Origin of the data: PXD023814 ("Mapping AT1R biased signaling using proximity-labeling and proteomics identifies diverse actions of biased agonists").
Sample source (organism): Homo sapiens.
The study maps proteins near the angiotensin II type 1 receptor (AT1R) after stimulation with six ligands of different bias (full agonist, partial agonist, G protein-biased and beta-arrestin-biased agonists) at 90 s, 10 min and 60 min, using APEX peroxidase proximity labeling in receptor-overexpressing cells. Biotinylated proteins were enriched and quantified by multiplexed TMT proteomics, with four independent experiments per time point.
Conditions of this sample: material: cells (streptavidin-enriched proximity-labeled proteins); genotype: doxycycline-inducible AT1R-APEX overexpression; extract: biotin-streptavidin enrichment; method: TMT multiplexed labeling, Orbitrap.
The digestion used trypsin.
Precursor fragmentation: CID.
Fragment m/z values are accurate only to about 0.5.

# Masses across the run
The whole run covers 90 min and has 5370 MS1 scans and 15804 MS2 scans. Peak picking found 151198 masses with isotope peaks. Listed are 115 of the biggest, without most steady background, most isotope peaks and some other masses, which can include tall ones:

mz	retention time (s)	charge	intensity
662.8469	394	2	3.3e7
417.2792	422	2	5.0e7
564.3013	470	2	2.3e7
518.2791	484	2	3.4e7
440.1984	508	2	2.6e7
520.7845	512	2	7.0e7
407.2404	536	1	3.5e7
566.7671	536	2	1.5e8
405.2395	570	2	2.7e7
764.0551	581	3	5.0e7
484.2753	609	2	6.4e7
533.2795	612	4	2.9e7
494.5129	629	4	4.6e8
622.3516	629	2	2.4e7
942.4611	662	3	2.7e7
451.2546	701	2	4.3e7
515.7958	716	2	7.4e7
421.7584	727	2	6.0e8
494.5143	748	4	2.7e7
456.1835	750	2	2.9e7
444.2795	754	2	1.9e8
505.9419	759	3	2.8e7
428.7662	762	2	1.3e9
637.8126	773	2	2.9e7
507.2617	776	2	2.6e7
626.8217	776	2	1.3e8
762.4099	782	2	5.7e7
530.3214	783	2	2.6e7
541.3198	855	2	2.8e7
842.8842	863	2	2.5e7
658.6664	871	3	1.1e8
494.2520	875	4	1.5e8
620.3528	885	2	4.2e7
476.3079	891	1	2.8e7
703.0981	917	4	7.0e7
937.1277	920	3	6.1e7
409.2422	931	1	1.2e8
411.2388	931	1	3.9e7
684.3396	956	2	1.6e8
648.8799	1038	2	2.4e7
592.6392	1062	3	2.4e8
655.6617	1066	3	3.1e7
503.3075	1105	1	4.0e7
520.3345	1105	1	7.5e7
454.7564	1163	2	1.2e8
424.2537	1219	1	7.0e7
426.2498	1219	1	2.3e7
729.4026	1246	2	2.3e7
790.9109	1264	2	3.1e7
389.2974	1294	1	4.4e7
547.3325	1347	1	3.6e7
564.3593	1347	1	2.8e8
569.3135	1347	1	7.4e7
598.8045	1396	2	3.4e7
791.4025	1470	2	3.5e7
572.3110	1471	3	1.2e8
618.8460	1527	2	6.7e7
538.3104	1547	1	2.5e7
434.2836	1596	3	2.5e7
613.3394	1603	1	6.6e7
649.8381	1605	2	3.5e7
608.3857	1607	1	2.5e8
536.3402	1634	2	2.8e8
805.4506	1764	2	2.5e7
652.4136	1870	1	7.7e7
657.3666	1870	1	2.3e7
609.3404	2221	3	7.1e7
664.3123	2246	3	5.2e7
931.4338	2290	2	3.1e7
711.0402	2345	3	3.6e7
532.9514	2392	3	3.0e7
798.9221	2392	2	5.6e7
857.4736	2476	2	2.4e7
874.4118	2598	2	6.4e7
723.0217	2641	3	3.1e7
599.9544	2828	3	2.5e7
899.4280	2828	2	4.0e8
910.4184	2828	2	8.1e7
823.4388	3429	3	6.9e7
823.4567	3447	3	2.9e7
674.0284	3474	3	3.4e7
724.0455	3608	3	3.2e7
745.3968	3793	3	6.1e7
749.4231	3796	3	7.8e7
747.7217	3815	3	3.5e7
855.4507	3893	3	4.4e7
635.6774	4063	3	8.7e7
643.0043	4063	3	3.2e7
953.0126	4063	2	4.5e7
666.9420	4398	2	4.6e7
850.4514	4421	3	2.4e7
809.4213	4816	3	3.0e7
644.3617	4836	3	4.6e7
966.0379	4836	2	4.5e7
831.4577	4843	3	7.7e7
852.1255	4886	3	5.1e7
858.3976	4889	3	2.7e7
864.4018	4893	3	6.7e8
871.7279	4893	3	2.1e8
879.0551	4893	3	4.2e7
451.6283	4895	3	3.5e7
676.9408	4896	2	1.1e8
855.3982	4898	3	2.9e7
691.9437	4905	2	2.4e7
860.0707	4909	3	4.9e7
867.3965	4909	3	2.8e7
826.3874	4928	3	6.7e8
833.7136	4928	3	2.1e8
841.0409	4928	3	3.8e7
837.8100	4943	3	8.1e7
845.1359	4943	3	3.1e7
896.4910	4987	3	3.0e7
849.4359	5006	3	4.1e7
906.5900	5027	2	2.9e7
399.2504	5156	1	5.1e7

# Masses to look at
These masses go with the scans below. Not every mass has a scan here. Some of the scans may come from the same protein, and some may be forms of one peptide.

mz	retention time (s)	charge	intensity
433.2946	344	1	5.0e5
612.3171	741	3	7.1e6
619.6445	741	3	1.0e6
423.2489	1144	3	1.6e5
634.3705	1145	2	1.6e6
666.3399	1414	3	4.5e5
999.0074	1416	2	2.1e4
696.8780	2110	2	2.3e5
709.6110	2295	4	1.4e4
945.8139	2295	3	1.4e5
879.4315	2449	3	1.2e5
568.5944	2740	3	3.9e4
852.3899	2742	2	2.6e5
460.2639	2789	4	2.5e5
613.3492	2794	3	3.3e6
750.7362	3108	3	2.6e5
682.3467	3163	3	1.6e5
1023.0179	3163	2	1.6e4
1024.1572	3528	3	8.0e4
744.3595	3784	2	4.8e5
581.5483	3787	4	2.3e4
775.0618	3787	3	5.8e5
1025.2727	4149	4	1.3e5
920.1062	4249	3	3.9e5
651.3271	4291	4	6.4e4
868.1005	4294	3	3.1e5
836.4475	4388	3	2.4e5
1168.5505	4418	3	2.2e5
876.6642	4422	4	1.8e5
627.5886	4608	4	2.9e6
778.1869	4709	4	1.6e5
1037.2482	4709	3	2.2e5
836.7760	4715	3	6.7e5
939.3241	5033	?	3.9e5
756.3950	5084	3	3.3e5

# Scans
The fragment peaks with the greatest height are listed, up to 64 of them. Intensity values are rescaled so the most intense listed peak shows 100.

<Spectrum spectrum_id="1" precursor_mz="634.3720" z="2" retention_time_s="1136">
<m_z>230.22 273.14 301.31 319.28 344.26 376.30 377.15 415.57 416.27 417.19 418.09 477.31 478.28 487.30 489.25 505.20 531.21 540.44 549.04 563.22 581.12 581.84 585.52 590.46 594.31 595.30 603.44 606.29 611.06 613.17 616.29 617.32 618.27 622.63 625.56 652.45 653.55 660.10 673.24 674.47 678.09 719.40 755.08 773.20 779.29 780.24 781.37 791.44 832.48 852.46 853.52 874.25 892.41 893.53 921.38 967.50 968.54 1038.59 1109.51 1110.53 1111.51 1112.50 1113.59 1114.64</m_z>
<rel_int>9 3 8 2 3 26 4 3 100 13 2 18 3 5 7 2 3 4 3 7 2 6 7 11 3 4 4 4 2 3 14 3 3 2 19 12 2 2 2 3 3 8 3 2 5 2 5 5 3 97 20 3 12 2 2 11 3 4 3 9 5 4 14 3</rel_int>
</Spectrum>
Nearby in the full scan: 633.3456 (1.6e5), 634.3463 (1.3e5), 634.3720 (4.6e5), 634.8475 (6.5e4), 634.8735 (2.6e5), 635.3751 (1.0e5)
Assignment: (+229.16)-AN(+0.98)AEYIK(+229.16), confident, 99%
Source protein: Acetyl-CoA carboxylase 1 (ACACA, Q13085) (or a close relative)
Labelled peaks: 416.27 [b2], 852.46 [y5], 376.30 [y1], 853.52 [y5 isotope], 625.56 [parent-H2O++], 616.29 [b4], 417.19 [b2 isotope], 652.45 [y3], 892.41 [b6], 967.50 [y6], 301.31 [b1], 489.25 [y2], 779.29 [b5], 781.37 [y4], 487.30 [b3], 377.15 [y1 isotope], 617.32 [b4 isotope], 968.54 [y6 isotope], 273.14 [a1], 893.53 [b6 isotope], 653.55 [y3 isotope], 780.24 [b5 isotope]

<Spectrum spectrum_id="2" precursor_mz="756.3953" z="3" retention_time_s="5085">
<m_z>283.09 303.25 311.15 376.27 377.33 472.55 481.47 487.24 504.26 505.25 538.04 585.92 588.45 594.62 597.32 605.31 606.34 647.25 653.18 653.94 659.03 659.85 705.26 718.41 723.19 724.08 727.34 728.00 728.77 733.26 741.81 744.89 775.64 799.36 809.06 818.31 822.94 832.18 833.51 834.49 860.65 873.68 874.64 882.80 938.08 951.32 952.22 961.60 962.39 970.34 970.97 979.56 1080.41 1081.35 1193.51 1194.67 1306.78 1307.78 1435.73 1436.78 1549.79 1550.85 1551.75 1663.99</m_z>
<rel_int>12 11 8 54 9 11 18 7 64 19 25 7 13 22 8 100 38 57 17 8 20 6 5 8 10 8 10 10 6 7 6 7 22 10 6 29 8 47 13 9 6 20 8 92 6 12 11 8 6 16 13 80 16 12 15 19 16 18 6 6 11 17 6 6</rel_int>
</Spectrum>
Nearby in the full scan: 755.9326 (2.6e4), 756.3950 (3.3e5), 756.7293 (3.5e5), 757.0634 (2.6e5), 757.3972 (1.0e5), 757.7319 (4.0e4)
Assignment: FYPEDVAEELIQDITQK(+229.16), confident, 99%
Source protein: Ezrin (EZR, P15311)
Labelled peaks: 605.31 [y3], 882.80 [b15++], 504.26 [y2], 376.27 [y1], 832.18 [b14++], 606.34 [y3 isotope], 538.04 [y7++], 594.62 [y8++], 775.64 [b13++], 659.03 [y9++], 873.68 [b15-H2O++], 505.25 [y2 isotope], 481.47 [y6++], 1080.41 [b9], 1193.51 [b10], 833.51 [y5], 1081.35 [b9 isotope], 951.32 [b8], 283.09 [a2], 303.25 [y3++], 1549.79 [b13], 834.49 [y5 isotope], 377.33 [y1 isotope], 311.15 [b2], 822.94 [b14-H2O++], 718.41 [y4], 961.60 [y6], 597.32 [b10++], 487.24 [y2-NH3], 733.26 [b6-H2O]

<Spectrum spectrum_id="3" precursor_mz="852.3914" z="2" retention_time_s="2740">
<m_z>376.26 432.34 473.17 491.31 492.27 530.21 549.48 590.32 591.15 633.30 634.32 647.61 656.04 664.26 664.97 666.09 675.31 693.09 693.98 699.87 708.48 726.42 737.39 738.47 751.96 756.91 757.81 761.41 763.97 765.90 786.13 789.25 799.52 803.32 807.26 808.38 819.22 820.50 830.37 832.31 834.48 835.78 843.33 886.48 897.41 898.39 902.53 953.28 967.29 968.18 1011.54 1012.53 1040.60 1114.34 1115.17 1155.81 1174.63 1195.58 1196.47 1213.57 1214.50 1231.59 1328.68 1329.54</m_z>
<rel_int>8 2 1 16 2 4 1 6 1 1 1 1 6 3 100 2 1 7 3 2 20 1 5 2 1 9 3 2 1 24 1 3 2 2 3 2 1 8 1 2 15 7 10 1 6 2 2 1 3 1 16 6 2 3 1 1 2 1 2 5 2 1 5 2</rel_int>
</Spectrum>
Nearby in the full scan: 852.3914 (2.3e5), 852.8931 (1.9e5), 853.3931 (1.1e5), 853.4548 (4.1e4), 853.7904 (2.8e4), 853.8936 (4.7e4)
Assignment: (+42.01)-MDSPGYNC(+57.02)FVDK(+229.16), confident, 99%
Source protein: TBC1 domain family member 24 (TBC1D24, Q9ULP9)
Labelled peaks: 664.97 [y9++], 765.90 [y11++], 708.48 [y10++], 1011.54 [y6], 491.31 [y2], 843.33 [parent-H2O++], 756.91 [y11-H2O++], 376.26 [y1], 897.41 [y5], 1012.53 [y6 isotope], 590.32 [y3], 737.39 [y4], 1328.68 [y9], 530.21 [b5], 967.29 [b8], 1114.34 [b9], 807.26 [b7], 789.25 [b7-H2O], 492.27 [y2 isotope], 898.39 [y5 isotope], 808.38 [b7 isotope], 738.47 [y4 isotope], 1329.54 [y9 isotope], 1115.17 [b9 isotope], 591.15 [y3 isotope], 968.18 [b8 isotope]

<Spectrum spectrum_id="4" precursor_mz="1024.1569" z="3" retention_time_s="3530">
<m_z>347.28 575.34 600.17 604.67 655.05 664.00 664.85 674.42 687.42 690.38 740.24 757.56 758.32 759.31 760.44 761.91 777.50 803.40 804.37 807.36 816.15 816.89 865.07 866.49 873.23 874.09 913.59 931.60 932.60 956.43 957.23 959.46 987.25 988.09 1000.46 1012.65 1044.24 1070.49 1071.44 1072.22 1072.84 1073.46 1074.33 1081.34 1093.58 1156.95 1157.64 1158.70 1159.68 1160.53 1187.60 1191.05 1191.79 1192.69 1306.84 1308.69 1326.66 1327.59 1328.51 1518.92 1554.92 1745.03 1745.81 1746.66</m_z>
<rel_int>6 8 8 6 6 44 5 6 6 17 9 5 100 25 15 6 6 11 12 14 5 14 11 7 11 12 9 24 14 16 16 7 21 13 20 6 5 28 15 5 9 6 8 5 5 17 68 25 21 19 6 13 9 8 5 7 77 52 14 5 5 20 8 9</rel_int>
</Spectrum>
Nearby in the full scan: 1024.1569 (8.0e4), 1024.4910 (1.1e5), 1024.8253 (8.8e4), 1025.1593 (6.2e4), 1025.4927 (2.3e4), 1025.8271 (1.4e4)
Assignment: (+229.16)-APSDSAPGC(+57.02)SPC(+57.02)TGGLPANIQLDIDGDR, confident, 99%
Source protein: Ras GTPase-activating protein 3 (RASA3, Q14644)
Labelled peaks: 758.32 [b6], 1326.66 [y12], 1327.59 [y12 isotope], 664.00 [y12++], 1070.49 [b20++], 1158.70 [y10], 759.31 [b6 isotope], 931.60 [y8], 1000.46 [y19++], 1745.03 [b16], 1156.95 [y22++], 690.38 [y6], 932.60 [y8 isotope], 1191.05 [b22++], 803.40 [y7], 873.23 [b16++], 740.24 [y14-H2O++], 913.59 [y8-H2O], 575.34 [y5], 1308.69 [y12-H2O], 347.28 [y3], 687.42 [b5], 777.50 [y15++]

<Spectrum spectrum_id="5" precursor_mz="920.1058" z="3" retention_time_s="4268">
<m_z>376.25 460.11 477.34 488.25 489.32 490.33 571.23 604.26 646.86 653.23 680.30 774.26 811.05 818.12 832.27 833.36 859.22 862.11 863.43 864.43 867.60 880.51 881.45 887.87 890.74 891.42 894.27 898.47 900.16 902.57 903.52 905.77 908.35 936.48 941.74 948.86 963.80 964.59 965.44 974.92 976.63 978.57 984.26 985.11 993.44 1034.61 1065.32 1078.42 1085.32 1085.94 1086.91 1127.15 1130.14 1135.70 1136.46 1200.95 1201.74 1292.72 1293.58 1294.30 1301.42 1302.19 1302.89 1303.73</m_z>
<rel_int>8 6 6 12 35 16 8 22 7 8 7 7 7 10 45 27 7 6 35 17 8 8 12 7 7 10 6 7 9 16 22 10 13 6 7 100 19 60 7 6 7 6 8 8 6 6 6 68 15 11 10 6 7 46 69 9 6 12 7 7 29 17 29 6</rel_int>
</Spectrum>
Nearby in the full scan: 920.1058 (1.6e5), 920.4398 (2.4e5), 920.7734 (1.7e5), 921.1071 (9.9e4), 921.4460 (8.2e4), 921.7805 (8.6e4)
Assignment: (+229.16)-EESAADWALYTYEDGSDDLK(+229.16) plus a sodium ion in place of a proton (+21.982 Da), site not determined, tentative, 40%
Source protein: Drebrin (DBN1, Q16643), if the peptide is right
Labelled peaks: 948.86 [b14++], 1136.46 [y18++], 1078.42 [b17++], 1135.70 [b18++], 832.27 [b6], 863.43 [y6], 489.32 [y2], 833.36 [b6 isotope], 604.26 [y3], 963.80 [y14++], 864.43 [y6 isotope], 488.25 [b2], 1292.72 [y9], 1200.95 [y19++], 376.25 [y1], 646.86 [y9++], 1293.58 [y9 isotope], 978.57 [y7]

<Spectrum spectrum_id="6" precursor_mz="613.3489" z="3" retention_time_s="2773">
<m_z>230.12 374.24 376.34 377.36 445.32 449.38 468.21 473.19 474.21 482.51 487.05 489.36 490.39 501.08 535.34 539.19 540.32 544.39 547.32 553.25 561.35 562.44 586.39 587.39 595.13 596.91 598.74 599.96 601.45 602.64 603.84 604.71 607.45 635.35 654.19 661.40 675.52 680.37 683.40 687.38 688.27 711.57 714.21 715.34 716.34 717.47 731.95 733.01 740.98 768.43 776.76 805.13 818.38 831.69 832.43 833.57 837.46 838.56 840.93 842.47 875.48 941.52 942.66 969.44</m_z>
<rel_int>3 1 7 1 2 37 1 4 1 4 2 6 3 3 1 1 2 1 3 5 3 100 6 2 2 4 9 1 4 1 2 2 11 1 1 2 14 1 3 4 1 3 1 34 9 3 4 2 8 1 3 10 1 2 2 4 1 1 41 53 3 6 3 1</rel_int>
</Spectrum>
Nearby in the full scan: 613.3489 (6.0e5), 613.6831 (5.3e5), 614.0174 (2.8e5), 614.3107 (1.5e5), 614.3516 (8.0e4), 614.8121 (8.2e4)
Assignment: (+229.16)-GSVLEPEGTVEIK(+229.16) and a sodium ion in place of a proton (+21.982 Da), position not fixed by the fragments, fairly confident, 90%
Source protein: Acetyl-CoA carboxylase 1 (ACACA, Q13085)
Labelled peaks: 562.44 [y8++], 715.34 [b5], 675.52 [b11++], 607.45 [parent-H2O+++], 716.34 [b5 isotope], 376.34 [y1], 586.39 [b4], 489.36 [y2], 731.95 [b12++], 687.38 [a5], 601.45 [y3-NH3], 561.35 [b9++], 683.40 [y10++], 490.39 [y2 isotope], 875.48 [y6], 587.39 [b4 isotope], 377.36 [y1 isotope], 602.64 [y3-NH3 isotope]

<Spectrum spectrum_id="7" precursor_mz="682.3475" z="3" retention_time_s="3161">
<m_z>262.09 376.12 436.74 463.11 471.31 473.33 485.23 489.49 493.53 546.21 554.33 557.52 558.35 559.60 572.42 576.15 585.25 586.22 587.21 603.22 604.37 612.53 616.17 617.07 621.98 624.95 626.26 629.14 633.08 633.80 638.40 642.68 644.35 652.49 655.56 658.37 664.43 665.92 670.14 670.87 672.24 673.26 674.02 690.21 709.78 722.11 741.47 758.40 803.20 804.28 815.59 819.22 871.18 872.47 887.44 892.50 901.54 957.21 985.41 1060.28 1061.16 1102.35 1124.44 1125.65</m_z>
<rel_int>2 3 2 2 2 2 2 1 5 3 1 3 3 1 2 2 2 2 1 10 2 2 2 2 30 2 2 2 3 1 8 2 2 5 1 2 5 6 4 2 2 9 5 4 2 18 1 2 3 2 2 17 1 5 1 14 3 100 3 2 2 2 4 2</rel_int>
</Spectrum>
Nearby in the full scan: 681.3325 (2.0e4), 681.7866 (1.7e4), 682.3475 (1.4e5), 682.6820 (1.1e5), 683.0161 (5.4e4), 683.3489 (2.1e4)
Assignment: (+229.16)-LAASGEGGLQELSGHFEN, confident, 99%
Source protein: Drebrin (DBN1, Q16643)
Labelled peaks: 957.21 [b17++], 621.98 [b11++], 722.11 [b13++], 819.22 [b15++], 892.50 [b16++], 603.22 [y5], 673.26 [y6-NH3], 872.47 [b8], 690.21 [y6], 546.21 [y4], 985.41 [b9], 803.20 [y7], 572.42 [b4], 604.37 [y5 isotope], 672.24 [y6-H2O], 485.23 [b3], 758.40 [b6], 644.35 [y12++], 804.28 [y7 isotope]

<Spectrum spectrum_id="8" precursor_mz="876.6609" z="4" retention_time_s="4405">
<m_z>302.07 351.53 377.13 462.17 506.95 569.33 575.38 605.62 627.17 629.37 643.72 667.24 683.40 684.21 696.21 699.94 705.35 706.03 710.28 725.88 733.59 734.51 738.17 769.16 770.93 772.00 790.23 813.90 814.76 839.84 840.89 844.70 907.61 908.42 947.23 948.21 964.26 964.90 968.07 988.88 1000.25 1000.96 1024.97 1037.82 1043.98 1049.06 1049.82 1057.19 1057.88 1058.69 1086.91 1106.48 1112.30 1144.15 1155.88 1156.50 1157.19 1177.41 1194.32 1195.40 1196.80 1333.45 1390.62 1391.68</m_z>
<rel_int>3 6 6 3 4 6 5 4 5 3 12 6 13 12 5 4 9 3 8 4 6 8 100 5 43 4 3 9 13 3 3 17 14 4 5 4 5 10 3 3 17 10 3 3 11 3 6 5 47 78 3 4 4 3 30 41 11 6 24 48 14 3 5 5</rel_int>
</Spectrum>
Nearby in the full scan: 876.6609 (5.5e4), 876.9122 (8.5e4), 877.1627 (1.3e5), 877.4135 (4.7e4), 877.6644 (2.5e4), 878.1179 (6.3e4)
Assignment: (+229.16)-NK(+229.16)PPEIDITC(+57.02)WDADPVPEEEEGFEGGD, confident, 99%
Source protein: Drebrin (DBN1, Q16643)
Labelled peaks: 1195.40 [b17-H2O++], 1057.88 [b14++], 1155.88 [b16++], 1194.32 [y11], 1000.25 [b13++], 683.40 [b8++ or b2-H2O], 964.90 [b12++], 813.90 [b10++], 710.28 [y7], 377.13 [y4], 569.33 [b6++], 1390.62 [y13], 1391.68 [y13 isotope], 1333.45 [b19++]

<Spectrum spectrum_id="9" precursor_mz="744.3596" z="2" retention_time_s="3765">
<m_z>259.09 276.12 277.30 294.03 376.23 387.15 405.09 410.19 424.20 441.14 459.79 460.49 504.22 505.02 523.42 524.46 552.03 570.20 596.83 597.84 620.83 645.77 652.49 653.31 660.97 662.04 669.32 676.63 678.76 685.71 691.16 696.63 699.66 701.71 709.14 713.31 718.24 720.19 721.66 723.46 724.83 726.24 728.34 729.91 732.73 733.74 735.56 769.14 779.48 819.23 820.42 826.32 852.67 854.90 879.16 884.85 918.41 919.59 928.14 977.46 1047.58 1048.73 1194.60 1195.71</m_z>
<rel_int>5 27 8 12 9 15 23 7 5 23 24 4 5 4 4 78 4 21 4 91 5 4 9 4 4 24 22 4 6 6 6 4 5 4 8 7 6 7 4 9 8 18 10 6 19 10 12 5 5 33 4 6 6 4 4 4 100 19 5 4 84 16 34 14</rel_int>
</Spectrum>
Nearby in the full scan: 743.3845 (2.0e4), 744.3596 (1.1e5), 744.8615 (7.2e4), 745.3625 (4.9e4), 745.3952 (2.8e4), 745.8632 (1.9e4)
Assignment: (+229.16)-DNTC(+57.02)VVEFQF, confident, 99%
Source protein: Acetyl-CoA carboxylase 1 (ACACA, Q13085)
Labelled peaks: 918.41 [b6], 1047.58 [b7], 1194.60 [b8], 819.23 [b5], 276.12 [y2-H2O], 441.14 [y3 or b2-H2O], 669.32 [y5], 570.20 [y4], 919.59 [b6 isotope], 1048.73 [b7 isotope], 1195.71 [b8 isotope], 735.56 [parent-H2O++], 294.03 [y2], 720.19 [b4], 424.20 [y3-NH3], 820.42 [b5 isotope]

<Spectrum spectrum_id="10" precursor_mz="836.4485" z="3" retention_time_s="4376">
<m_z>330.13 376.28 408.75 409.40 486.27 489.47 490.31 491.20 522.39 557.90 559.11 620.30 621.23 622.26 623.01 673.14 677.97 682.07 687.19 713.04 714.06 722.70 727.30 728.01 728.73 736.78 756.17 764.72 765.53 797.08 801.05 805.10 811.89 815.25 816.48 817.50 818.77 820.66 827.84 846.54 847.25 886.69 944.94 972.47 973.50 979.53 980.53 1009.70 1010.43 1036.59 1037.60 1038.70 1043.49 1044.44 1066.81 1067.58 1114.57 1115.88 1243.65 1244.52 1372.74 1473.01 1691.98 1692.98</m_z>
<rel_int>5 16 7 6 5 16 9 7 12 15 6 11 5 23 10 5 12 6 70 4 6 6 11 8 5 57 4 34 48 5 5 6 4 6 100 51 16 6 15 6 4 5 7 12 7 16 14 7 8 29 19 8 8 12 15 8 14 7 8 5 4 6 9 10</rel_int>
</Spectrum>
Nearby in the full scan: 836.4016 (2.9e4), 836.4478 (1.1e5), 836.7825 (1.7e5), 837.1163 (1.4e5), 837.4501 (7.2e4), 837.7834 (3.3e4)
Assignment: (+229.16)-DVDDGLQAAEEVGYPVMIK(+229.16), confident, 99%
Source protein: Acetyl-CoA carboxylase 1 (ACACA, Q13085)
Labelled peaks: 816.48 [y5], 687.19 [b11++], 736.78 [b12++], 817.50 [y5 isotope], 764.72 [b13++], 1036.59 [y7], 622.26 [b10++], 1037.60 [y7 isotope], 376.28 [y1], 979.53 [y6], 489.47 [y2], 557.90 [b9++], 1066.81 [b18++], 1114.57 [b9], 972.47 [b7], 522.39 [b8++], 677.97 [b11-H2O++], 727.30 [b12-H2O++], 620.30 [y3], 1010.43 [b17++], 1043.49 [b8], 1243.65 [b10], 973.50 [b7 isotope], 408.75 [y5++], 944.94 [b16++], 846.54 [b14++], 1244.52 [b10 isotope], 621.23 [y3 isotope], 1372.74 [b11]

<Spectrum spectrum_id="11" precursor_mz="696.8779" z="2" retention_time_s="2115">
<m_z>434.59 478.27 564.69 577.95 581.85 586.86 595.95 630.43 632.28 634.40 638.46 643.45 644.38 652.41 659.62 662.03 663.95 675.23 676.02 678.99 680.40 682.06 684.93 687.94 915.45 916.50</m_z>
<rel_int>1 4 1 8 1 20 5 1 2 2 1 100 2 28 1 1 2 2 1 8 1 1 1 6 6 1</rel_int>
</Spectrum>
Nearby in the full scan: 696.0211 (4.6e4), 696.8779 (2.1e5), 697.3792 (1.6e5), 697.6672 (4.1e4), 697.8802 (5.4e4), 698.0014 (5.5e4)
Assignment: (+229.16)-LDSSPSVSSTLA, fairly confident, 85%
Source protein: Treacle protein (TCOF1, Q13428)
Labelled peaks: 687.94 [parent-H2O++], 915.45 [b7], 478.27 [y5], 632.28 [b4], 916.50 [b7 isotope]

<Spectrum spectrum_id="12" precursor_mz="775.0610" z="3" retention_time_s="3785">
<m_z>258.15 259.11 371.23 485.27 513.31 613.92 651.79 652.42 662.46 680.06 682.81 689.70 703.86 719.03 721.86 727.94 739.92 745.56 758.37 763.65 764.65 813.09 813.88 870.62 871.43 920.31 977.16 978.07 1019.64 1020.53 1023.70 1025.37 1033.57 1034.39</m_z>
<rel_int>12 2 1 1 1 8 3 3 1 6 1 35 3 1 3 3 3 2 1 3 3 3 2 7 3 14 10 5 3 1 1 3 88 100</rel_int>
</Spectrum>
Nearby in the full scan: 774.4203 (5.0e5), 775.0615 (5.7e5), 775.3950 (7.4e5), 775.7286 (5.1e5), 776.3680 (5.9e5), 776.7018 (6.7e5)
Assignment: (+229.16)-LQVEHPC(+57.02)TEMVADVNLPAA, fairly confident, 90%
Source protein: Acetyl-CoA carboxylase 1 (ACACA, Q13085)
Labelled peaks: 1033.57 [b16++], 920.31 [b14++], 258.15 [y3], 977.16 [b15++], 870.62 [b13++], 727.94 [b10++]

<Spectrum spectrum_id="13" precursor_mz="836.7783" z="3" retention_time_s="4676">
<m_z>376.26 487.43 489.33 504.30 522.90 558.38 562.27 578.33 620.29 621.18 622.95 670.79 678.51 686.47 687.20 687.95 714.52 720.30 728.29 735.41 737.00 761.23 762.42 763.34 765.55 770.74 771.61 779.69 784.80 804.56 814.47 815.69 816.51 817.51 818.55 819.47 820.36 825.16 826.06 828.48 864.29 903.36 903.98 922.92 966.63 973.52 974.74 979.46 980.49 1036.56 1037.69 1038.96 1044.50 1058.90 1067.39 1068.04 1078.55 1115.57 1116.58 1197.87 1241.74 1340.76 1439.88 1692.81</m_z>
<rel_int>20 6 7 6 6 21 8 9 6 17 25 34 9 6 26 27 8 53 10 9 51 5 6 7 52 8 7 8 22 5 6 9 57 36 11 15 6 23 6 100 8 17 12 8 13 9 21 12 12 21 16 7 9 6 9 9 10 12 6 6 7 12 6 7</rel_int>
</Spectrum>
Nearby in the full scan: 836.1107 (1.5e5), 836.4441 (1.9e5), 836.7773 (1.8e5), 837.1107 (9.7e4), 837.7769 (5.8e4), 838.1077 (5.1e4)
Relative to scan 10, this peptide measures about 0.99 Da heavier. Shared peaks include that scan's b11++, b12++, y1, y2, y3, y5, y6 and y7.
Assignment: (+229.16)-DVDDGLQ(+0.98)AAEEVGYPVMIK(+229.16), fairly confident, 90%
Source protein: Acetyl-CoA carboxylase 1 (ACACA, Q13085)
Labelled peaks: 816.51 [y5], 765.55 [b13++], 737.00 [b12++], 817.51 [y5 isotope], 687.20 [b11++], 622.95 [b10++], 1036.56 [y7], 558.38 [b9++], 376.26 [y1], 1037.69 [y7 isotope], 966.63 [y16-H2O++], 979.46 [y6], 1115.57 [b9], 728.29 [b12-H2O++ or b12-NH3++], 1067.39 [b18++], 973.52 [b7], 1044.50 [b8], 678.51 [b11-H2O++], 489.33 [y2], 1692.81 [b14], 1116.58 [b9 isotope], 620.29 [y3]

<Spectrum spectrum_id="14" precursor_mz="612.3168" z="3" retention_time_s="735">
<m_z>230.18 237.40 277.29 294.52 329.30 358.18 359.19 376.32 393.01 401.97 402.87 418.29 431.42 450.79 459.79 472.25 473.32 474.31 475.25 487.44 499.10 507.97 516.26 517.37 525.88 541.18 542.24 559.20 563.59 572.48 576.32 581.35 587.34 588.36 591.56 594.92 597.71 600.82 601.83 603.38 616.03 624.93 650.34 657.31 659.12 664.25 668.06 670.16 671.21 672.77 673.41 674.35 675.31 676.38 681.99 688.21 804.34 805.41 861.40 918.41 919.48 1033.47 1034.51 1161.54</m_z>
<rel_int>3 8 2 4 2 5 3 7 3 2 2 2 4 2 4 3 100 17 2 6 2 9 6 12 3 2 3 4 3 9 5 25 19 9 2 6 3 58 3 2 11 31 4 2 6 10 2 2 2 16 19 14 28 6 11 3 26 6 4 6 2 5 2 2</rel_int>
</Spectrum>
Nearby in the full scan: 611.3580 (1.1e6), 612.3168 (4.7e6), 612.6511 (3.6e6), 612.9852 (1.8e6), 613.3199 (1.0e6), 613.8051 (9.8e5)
Assignment: (+229.16)-GMGTVEGGDQSNPK(+229.16), confident, 99%
Source protein: Treacle protein (TCOF1, Q13428)
Labelled peaks: 473.32 [y2], 624.93 [b11++], 675.31 [b5], 804.34 [b6], 587.34 [y3], 474.31 [y2 isotope], 672.77 [b12-H2O++], 674.35 [y4], 517.37 [b9++], 616.03 [b11-H2O++], 681.99 [b12++], 572.48 [b10-H2O++ or y9-NH3++], 588.36 [y3 isotope], 237.40 [y2++], 376.32 [y1], 676.38 [b5 isotope], 918.41 [b8], 805.41 [b6 isotope], 516.26 [y8++], 1033.47 [b9], 358.18 [y1-H2O], 576.32 [b4], 861.40 [b7], 431.42 [b7++], 1161.54 [b10], 418.29 [b2], 1034.51 [b9 isotope], 919.48 [b8 isotope]

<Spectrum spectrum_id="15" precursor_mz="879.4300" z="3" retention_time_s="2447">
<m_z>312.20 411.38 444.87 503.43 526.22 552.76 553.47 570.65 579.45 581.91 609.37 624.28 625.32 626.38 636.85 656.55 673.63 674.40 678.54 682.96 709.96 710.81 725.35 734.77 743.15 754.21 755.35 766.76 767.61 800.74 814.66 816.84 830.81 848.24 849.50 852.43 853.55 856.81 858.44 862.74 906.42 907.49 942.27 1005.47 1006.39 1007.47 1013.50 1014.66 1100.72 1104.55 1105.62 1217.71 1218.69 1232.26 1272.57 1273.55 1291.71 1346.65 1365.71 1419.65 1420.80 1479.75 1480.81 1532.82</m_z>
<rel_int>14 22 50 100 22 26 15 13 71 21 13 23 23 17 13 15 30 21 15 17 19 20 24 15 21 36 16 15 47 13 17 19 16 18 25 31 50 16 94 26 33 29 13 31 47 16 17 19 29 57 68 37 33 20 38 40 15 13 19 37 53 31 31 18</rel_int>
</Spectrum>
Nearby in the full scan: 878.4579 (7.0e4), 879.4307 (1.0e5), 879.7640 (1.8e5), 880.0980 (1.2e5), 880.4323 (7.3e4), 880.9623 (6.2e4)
Assignment: (+229.16)-QSPNSYVVIM(+15.99)N(+0.98)GSC(+57.02)VEVDVHR, fairly confident, 95%
Source protein: Acetyl-CoA carboxylase 1 (ACACA, Q13085)
Labelled peaks: 503.43 [b7++], 579.45 [y10++], 1104.55 [b8], 853.55 [y7], 1006.39 [b16++], 1272.57 [y11], 1217.71 [b9], 1419.65 [y12], 754.21 [y6], 906.42 [b6], 1218.69 [b9 isotope], 1480.81 [b11 isotope], 1005.47 [b7], 1479.75 [b11], 552.76 [b8++], 725.35 [b5-H2O], 625.32 [y5], 526.22 [y4], 411.38 [y3], 816.84 [y14++], 1532.82 [y13], 682.96 [b10++], 1013.50 [y8], 755.35 [y6 isotope], 766.76 [y13++], 312.20 [y2], 609.37 [b9++], 942.27 [b15++], 636.85 [y11++]

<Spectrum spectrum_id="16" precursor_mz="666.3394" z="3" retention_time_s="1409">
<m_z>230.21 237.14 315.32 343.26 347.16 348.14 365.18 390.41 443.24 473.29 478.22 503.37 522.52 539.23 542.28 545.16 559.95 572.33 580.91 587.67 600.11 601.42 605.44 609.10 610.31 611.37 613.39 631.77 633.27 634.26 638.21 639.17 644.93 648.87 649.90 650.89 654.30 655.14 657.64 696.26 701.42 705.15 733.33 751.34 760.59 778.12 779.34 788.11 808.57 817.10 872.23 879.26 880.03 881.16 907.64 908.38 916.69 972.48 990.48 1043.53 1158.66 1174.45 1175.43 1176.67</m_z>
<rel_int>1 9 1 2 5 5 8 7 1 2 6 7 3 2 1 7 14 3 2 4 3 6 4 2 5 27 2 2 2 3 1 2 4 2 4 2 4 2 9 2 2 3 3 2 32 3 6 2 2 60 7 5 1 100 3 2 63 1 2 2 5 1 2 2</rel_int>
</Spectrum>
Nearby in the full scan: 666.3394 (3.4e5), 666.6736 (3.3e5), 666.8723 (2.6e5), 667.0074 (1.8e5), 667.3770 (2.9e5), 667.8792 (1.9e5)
Assignment: (+229.16)-IHNANPELTDGQIQAM(+15.99), confident, 99%
Source protein: Acetyl-CoA carboxylase 1 (ACACA, Q13085)
Labelled peaks: 881.16 [b14++], 916.69 [b15++], 817.10 [b13++], 760.59 [b12++], 559.95 [b8++], 237.14 [y2], 365.18 [y3], 503.37 [b7++], 390.41 [b5++], 478.22 [y4], 779.34 [b5], 610.31 [b9++], 348.14 [y3-NH3], 879.26 [y8], 347.16 [y3-H2O]

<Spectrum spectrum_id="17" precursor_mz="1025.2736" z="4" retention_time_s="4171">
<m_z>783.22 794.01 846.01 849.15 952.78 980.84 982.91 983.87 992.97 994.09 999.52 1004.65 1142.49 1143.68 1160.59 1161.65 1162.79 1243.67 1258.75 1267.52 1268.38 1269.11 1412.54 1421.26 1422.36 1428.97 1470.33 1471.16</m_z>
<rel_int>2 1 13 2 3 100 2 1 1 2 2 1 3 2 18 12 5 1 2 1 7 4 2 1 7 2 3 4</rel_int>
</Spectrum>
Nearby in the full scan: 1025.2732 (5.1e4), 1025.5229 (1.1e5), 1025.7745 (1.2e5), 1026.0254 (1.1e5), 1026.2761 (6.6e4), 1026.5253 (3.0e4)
Assignment: (+229.16)-ALDEVTSSQPPPLPPPPPPAQETQEPSPILDSEETR and a sodium ion in place of a proton (+21.982 Da), position not fixed by the fragments, tentative, 40%
Source protein: Drebrin (DBN1, Q16643), if the peptide is right
Labelled peaks: 1160.59 [b9], 1161.65 [b9 isotope], 1142.49 [b9-H2O], 849.15 [y7], 1143.68 [b9-H2O isotope]

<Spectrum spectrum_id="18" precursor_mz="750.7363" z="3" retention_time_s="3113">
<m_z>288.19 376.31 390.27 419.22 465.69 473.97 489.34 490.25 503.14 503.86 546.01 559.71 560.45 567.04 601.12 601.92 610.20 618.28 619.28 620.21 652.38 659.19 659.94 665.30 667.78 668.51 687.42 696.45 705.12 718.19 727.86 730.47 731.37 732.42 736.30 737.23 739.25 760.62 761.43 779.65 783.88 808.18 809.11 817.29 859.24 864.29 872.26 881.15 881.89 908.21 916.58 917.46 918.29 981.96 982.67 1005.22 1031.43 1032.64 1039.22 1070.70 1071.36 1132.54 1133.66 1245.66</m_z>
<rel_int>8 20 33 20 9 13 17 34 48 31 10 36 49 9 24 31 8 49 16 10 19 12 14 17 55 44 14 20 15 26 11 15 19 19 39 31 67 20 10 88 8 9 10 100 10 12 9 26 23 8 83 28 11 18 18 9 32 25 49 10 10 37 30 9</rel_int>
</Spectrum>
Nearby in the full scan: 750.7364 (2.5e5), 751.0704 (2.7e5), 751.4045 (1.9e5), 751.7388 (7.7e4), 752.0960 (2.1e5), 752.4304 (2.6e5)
Compared with scan 16, this peptide measures about 253.19 Da heavier. Shared peaks include scan 16's b5++, b7++, b8++, b9++, b12++, b13++ and b14++. Shifted by that mass: that scan's y2 to 490.25 (y4 here), y3 to 618.28 (y5 here), y4 to 731.37 (y6 here), y8 to 1132.54 (y10 here).
Assignment: (+229.16)-IHNANPELTDGQIQAMLR, confident, 99%
Source protein: Acetyl-CoA carboxylase 1 (ACACA, Q13085)
Labelled peaks: 817.29 [b13++], 916.58 [b15++ or y8], 667.78 [b10++], 618.28 [y5], 503.14 [b7++], 736.30 [y13++], 1132.54 [y10], 559.71 [b8++], 490.25 [y4], 390.27 [b5++], 1031.43 [y9], 1133.66 [y10 isotope], 881.15 [b14++], 696.45 [b11++], 419.22 [y3], 760.62 [b12++], 731.37 [y6], 981.96 [b16++], 665.30 [b4], 619.28 [y5 isotope], 687.42 [b11-H2O++], 1245.66 [y11], 567.04 [y10++], 288.19 [y2], 610.20 [b9++]

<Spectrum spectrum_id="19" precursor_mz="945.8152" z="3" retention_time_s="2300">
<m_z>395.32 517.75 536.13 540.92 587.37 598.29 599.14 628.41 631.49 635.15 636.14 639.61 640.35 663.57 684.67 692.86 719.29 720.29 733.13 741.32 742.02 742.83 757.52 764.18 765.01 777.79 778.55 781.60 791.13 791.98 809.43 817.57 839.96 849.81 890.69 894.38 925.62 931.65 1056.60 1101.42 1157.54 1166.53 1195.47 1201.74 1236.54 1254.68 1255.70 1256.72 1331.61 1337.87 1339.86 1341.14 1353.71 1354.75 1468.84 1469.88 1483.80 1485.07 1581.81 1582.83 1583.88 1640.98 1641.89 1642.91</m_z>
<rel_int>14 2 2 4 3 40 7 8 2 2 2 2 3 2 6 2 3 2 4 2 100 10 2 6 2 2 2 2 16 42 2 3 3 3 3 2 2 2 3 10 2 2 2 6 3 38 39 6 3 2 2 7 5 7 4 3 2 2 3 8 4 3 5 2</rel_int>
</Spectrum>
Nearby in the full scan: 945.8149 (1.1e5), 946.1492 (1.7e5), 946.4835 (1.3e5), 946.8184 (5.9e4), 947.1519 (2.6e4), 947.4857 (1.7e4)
Assignment: (+229.16)-K(+229.16)SDQYDTADVPTYEEVTPYR, confident, 99%
Source protein: MAGUK p55 subfamily member 7 (MPP7, Q5T2T1)
Labelled peaks: 742.02 [b9++], 598.29 [b6++], 1254.68 [y10], 395.32 [b3++], 1101.42 [b15++], 684.67 [b8++], 1353.71 [y11], 1468.84 [y12], 540.92 [b5++], 1056.60 [y8], 1640.98 [y14], 1581.81 [b10], 839.96 [b11++], 1469.88 [y12 isotope], 890.69 [b12++], 587.37 [b1], 1157.54 [y9]

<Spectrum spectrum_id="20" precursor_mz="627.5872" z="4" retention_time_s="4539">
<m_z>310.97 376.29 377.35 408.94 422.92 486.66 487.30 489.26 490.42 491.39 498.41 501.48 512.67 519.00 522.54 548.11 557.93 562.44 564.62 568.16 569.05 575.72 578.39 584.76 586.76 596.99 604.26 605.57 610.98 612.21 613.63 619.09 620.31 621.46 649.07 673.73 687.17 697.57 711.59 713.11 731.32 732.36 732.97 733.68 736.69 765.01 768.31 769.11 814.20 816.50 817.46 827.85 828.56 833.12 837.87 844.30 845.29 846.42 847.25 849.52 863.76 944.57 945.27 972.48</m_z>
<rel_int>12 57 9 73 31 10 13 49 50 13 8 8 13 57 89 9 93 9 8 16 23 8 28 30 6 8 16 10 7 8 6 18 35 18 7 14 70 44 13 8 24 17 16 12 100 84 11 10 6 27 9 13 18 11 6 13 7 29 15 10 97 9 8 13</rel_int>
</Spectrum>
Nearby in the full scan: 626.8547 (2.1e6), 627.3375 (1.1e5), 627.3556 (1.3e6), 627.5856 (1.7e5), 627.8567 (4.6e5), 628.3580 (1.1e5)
The same neutral mass as scan 10, at another charge, but 3 min later. Shared peaks include scan 10's b13++, b14++, b16++, y1, y2, y3, y5 and y5++.
Assignment: (+229.16)-DVDDGLQAAEEVGYPVMIK(+229.16), confident, 99%
Source protein: Acetyl-CoA carboxylase 1 (ACACA, Q13085)
Labelled peaks: 736.69 [b12++], 557.93 [b9++], 765.01 [b13++], 408.94 [y5++], 687.17 [b11++], 376.29 [y1], 519.00 [y7++], 490.42 [y6++], 489.26 [y2], 697.57 [y10++], 620.31 [y3], 846.42 [b14++], 816.50 [y5], 731.32 [b5], 621.46 [y3 isotope], 732.97 [y11++], 972.48 [b7], 768.31 [y12++], 944.57 [b16++], 377.35 [y1 isotope], 817.46 [y5 isotope]

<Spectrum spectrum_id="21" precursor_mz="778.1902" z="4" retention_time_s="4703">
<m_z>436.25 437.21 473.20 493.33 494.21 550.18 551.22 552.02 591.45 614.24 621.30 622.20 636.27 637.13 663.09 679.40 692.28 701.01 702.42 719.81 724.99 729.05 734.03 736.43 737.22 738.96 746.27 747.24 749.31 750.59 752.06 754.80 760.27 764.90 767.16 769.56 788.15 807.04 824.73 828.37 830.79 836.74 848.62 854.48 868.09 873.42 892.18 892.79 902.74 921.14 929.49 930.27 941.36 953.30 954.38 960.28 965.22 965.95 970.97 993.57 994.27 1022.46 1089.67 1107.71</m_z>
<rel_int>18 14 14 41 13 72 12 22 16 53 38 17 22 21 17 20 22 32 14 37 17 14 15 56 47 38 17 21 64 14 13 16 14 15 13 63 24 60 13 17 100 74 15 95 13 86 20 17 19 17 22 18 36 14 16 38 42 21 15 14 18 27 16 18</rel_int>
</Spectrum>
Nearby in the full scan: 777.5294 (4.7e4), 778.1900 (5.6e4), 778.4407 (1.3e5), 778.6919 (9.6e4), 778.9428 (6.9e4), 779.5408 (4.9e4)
Assignment: (+229.16)-SLVGLGGTK(+229.16)SISISVAGGGGGFGAAGGFGGR, confident, 99%
Source protein: Keratin, type II cytoskeletal 2 epidermal (KRT2, P35908) (or a close relative), a common contaminant
Labelled peaks: 550.18 [y6], 749.31 [y9], 736.43 [b11++], 965.22 [b16++], 493.33 [y5], 621.30 [y7], 719.81 [y18++], 692.28 [y8], 929.49 [b15++], 436.25 [y4], 1107.71 [b21++], 622.20 [y7 isotope], 591.45 [y15++], 993.57 [b17++], 953.30 [y11], 494.21 [y5 isotope], 551.22 [y6 isotope]

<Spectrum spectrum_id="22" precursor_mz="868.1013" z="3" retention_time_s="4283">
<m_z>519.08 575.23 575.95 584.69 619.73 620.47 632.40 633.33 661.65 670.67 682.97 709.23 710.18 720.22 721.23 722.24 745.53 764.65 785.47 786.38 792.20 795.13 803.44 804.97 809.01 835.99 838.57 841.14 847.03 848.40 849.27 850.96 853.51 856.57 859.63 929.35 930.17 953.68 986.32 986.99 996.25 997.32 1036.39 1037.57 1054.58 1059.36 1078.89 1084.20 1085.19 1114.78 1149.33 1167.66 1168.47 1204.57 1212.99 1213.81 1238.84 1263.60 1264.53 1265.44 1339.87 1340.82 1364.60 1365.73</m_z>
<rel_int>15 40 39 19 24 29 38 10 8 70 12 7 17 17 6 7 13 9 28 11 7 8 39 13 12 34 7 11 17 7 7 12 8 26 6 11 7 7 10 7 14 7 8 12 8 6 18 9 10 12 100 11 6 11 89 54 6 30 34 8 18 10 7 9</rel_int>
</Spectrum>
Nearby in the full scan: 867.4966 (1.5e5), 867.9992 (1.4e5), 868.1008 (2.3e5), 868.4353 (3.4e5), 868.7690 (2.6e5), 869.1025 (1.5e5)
Assignment: (+229.16)-IIEEAPATIATPAVFEHM(+15.99)EQC(+57.02), confident, 98%
Source protein: Acetyl-CoA carboxylase 1 (ACACA, Q13085)
Labelled peaks: 1212.99 [b20++], 670.67 [b11++], 632.40 [y10++], 1263.60 [y10], 785.47 [b5], 619.73 [b10++], 1339.87 [b11], 720.22 [y5], 996.25 [y7], 745.53 [b13-H2O++], 682.97 [y11++], 786.38 [b5 isotope], 1167.66 [b9], 1340.82 [b11 isotope], 1084.20 [b18++], 795.13 [b14-H2O++], 1054.58 [b8], 953.68 [b7], 997.32 [y7 isotope], 849.27 [y6], 1364.60 [y11], 1238.84 [b10], 1168.47 [b9 isotope], 721.23 [y5 isotope]

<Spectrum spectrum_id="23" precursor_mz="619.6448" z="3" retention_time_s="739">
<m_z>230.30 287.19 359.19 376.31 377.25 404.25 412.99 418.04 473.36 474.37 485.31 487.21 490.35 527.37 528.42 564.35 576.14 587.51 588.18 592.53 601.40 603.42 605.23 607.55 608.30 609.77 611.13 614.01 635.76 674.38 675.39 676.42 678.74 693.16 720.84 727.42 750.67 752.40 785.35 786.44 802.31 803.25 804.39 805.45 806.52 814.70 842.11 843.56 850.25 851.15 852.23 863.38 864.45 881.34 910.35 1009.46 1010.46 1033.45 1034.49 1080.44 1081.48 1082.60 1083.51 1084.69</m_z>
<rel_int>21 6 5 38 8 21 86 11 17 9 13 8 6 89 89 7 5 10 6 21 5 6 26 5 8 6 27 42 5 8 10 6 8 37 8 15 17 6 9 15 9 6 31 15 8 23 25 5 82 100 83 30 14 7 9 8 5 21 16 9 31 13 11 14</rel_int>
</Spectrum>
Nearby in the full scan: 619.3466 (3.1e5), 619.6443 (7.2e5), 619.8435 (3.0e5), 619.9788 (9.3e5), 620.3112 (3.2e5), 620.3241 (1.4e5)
Against scan 14, this peptide measures about 21.98 Da heavier. Recurring here: scan 14's b4, b5, b6, y1, y2, y3 and y4. Shifted by that mass, divided by the ion's charge: that scan's b9++ to 528.42, b11++ to 635.76, b12++ to 693.16, y8++ to 527.37.
Assignment: (+229.16)-GMGTVEGGDQSNPK(+229.16) plus a sodium ion in place of a proton (+21.982 Da), site not determined, fairly confident, 90%
Source protein: Treacle protein (TCOF1, Q13428)
Labelled peaks: 528.42 [b9++], 527.37 [y8++], 614.01 [parent-H2O+++], 376.31 [y1], 693.16 [b12++], 804.39 [b6], 592.53 [b10++], 473.36 [y2], 805.45 [b6 isotope], 675.39 [b5], 587.51 [y3], 802.31 [y5], 377.25 [y1 isotope], 720.84 [y12++], 674.38 [y4], 803.25 [y5 isotope], 287.19 [b1], 635.76 [b11++], 359.19 [y1-NH3], 576.14 [b4]

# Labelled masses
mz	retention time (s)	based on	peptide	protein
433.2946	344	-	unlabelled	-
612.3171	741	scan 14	(+229.16)-GMGTVEGGDQSNPK(+229.16)	TCOF1
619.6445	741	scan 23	(+229.16)-GMGTVEGGDQSNPK(+229.16) with a sodium ion in place of a proton (+21.982 Da) (unlocalised)	TCOF1
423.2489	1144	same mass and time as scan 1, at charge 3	(+229.16)-AN(+0.98)AEYIK(+229.16)	ACACA (or a close relative)
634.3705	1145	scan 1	(+229.16)-AN(+0.98)AEYIK(+229.16)	ACACA (or a close relative)
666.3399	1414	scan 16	(+229.16)-IHNANPELTDGQIQAM(+15.99)	ACACA
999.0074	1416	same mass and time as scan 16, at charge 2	(+229.16)-IHNANPELTDGQIQAM(+15.99)	ACACA
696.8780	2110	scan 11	(+229.16)-LDSSPSVSSTLA	TCOF1
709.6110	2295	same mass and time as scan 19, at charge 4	(+229.16)-K(+229.16)SDQYDTADVPTYEEVTPYR	MPP7
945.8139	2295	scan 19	(+229.16)-K(+229.16)SDQYDTADVPTYEEVTPYR	MPP7
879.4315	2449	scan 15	(+229.16)-QSPNSYVVIM(+15.99)N(+0.98)GSC(+57.02)VEVDVHR	ACACA
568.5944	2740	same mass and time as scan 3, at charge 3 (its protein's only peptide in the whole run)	(+42.01)-MDSPGYNC(+57.02)FVDK(+229.16)	TBC1D24 (rests on one peptide)
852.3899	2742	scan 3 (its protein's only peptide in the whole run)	(+42.01)-MDSPGYNC(+57.02)FVDK(+229.16)	TBC1D24 (rests on one peptide)
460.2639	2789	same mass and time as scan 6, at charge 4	(+229.16)-GSVLEPEGTVEIK(+229.16) + a sodium ion in place of a proton (+21.982 Da) (site open)	ACACA
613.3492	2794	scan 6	(+229.16)-GSVLEPEGTVEIK(+229.16) with a sodium ion in place of a proton (+21.982 Da) (unlocalised)	ACACA
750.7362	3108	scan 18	(+229.16)-IHNANPELTDGQIQAMLR	ACACA
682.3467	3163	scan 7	(+229.16)-LAASGEGGLQELSGHFEN	DBN1
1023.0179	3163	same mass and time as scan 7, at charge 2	(+229.16)-LAASGEGGLQELSGHFEN	DBN1
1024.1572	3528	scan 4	(+229.16)-APSDSAPGC(+57.02)SPC(+57.02)TGGLPANIQLDIDGDR	RASA3
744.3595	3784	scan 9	(+229.16)-DNTC(+57.02)VVEFQF	ACACA
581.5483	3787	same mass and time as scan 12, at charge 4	(+229.16)-LQVEHPC(+57.02)TEMVADVNLPAA	ACACA
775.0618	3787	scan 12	(+229.16)-LQVEHPC(+57.02)TEMVADVNLPAA	ACACA
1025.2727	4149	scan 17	(+229.16)-ALDEVTSSQPPPLPPPPPPAQETQEPSPILDSEETR, carrying a sodium ion in place of a proton (+21.982 Da) at an undetermined site (only a guess)	DBN1, if the peptide is right
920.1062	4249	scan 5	(+229.16)-EESAADWALYTYEDGSDDLK(+229.16) and a sodium ion in place of a proton (+21.982 Da), position not fixed by the fragments (only a guess)	DBN1, if the peptide is right
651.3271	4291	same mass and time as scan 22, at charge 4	(+229.16)-IIEEAPATIATPAVFEHM(+15.99)EQC(+57.02)	ACACA
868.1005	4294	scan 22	(+229.16)-IIEEAPATIATPAVFEHM(+15.99)EQC(+57.02)	ACACA
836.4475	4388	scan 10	(+229.16)-DVDDGLQAAEEVGYPVMIK(+229.16)	ACACA
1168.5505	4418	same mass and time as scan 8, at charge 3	(+229.16)-NK(+229.16)PPEIDITC(+57.02)WDADPVPEEEEGFEGGD	DBN1
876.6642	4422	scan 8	(+229.16)-NK(+229.16)PPEIDITC(+57.02)WDADPVPEEEEGFEGGD	DBN1
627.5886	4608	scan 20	(+229.16)-DVDDGLQAAEEVGYPVMIK(+229.16)	ACACA
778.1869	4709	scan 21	(+229.16)-SLVGLGGTK(+229.16)SISISVAGGGGGFGAAGGFGGR	KRT2 (or a close relative), a contaminant
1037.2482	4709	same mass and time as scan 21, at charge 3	(+229.16)-SLVGLGGTK(+229.16)SISISVAGGGGGFGAAGGFGGR	KRT2 (or a close relative), a contaminant
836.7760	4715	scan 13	(+229.16)-DVDDGLQ(+0.98)AAEEVGYPVMIK(+229.16)	ACACA
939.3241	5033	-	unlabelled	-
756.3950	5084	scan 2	FYPEDVAEELIQDITQK(+229.16)	EZR

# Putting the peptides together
- Scans 1, 6, 9, 10, 12, 13, 15, 16, 18, 20 and 22: 9 peptides of Acetyl-CoA carboxylase 1 (ACACA, Q13085). These scans cover residues 164-170, 293-311, 387-407, 442-460, 688-708, 1173-1182, 2115-2127 and 2232-2249 of its 2346 residues. 1 of the peptides could also come from a close relative.
- Scans 7 and 8: 2 peptides of Drebrin (DBN1, Q16643). These scans cover residues 43-60 and 623-649 of its 649 residues. Scans 5 and 17 may belong here too.
- Scans 11, 14 and 23: 2 peptides of Treacle protein (TCOF1, Q13428). These scans cover residues 1225-1236 and 1424-1437 of its 1488 residues.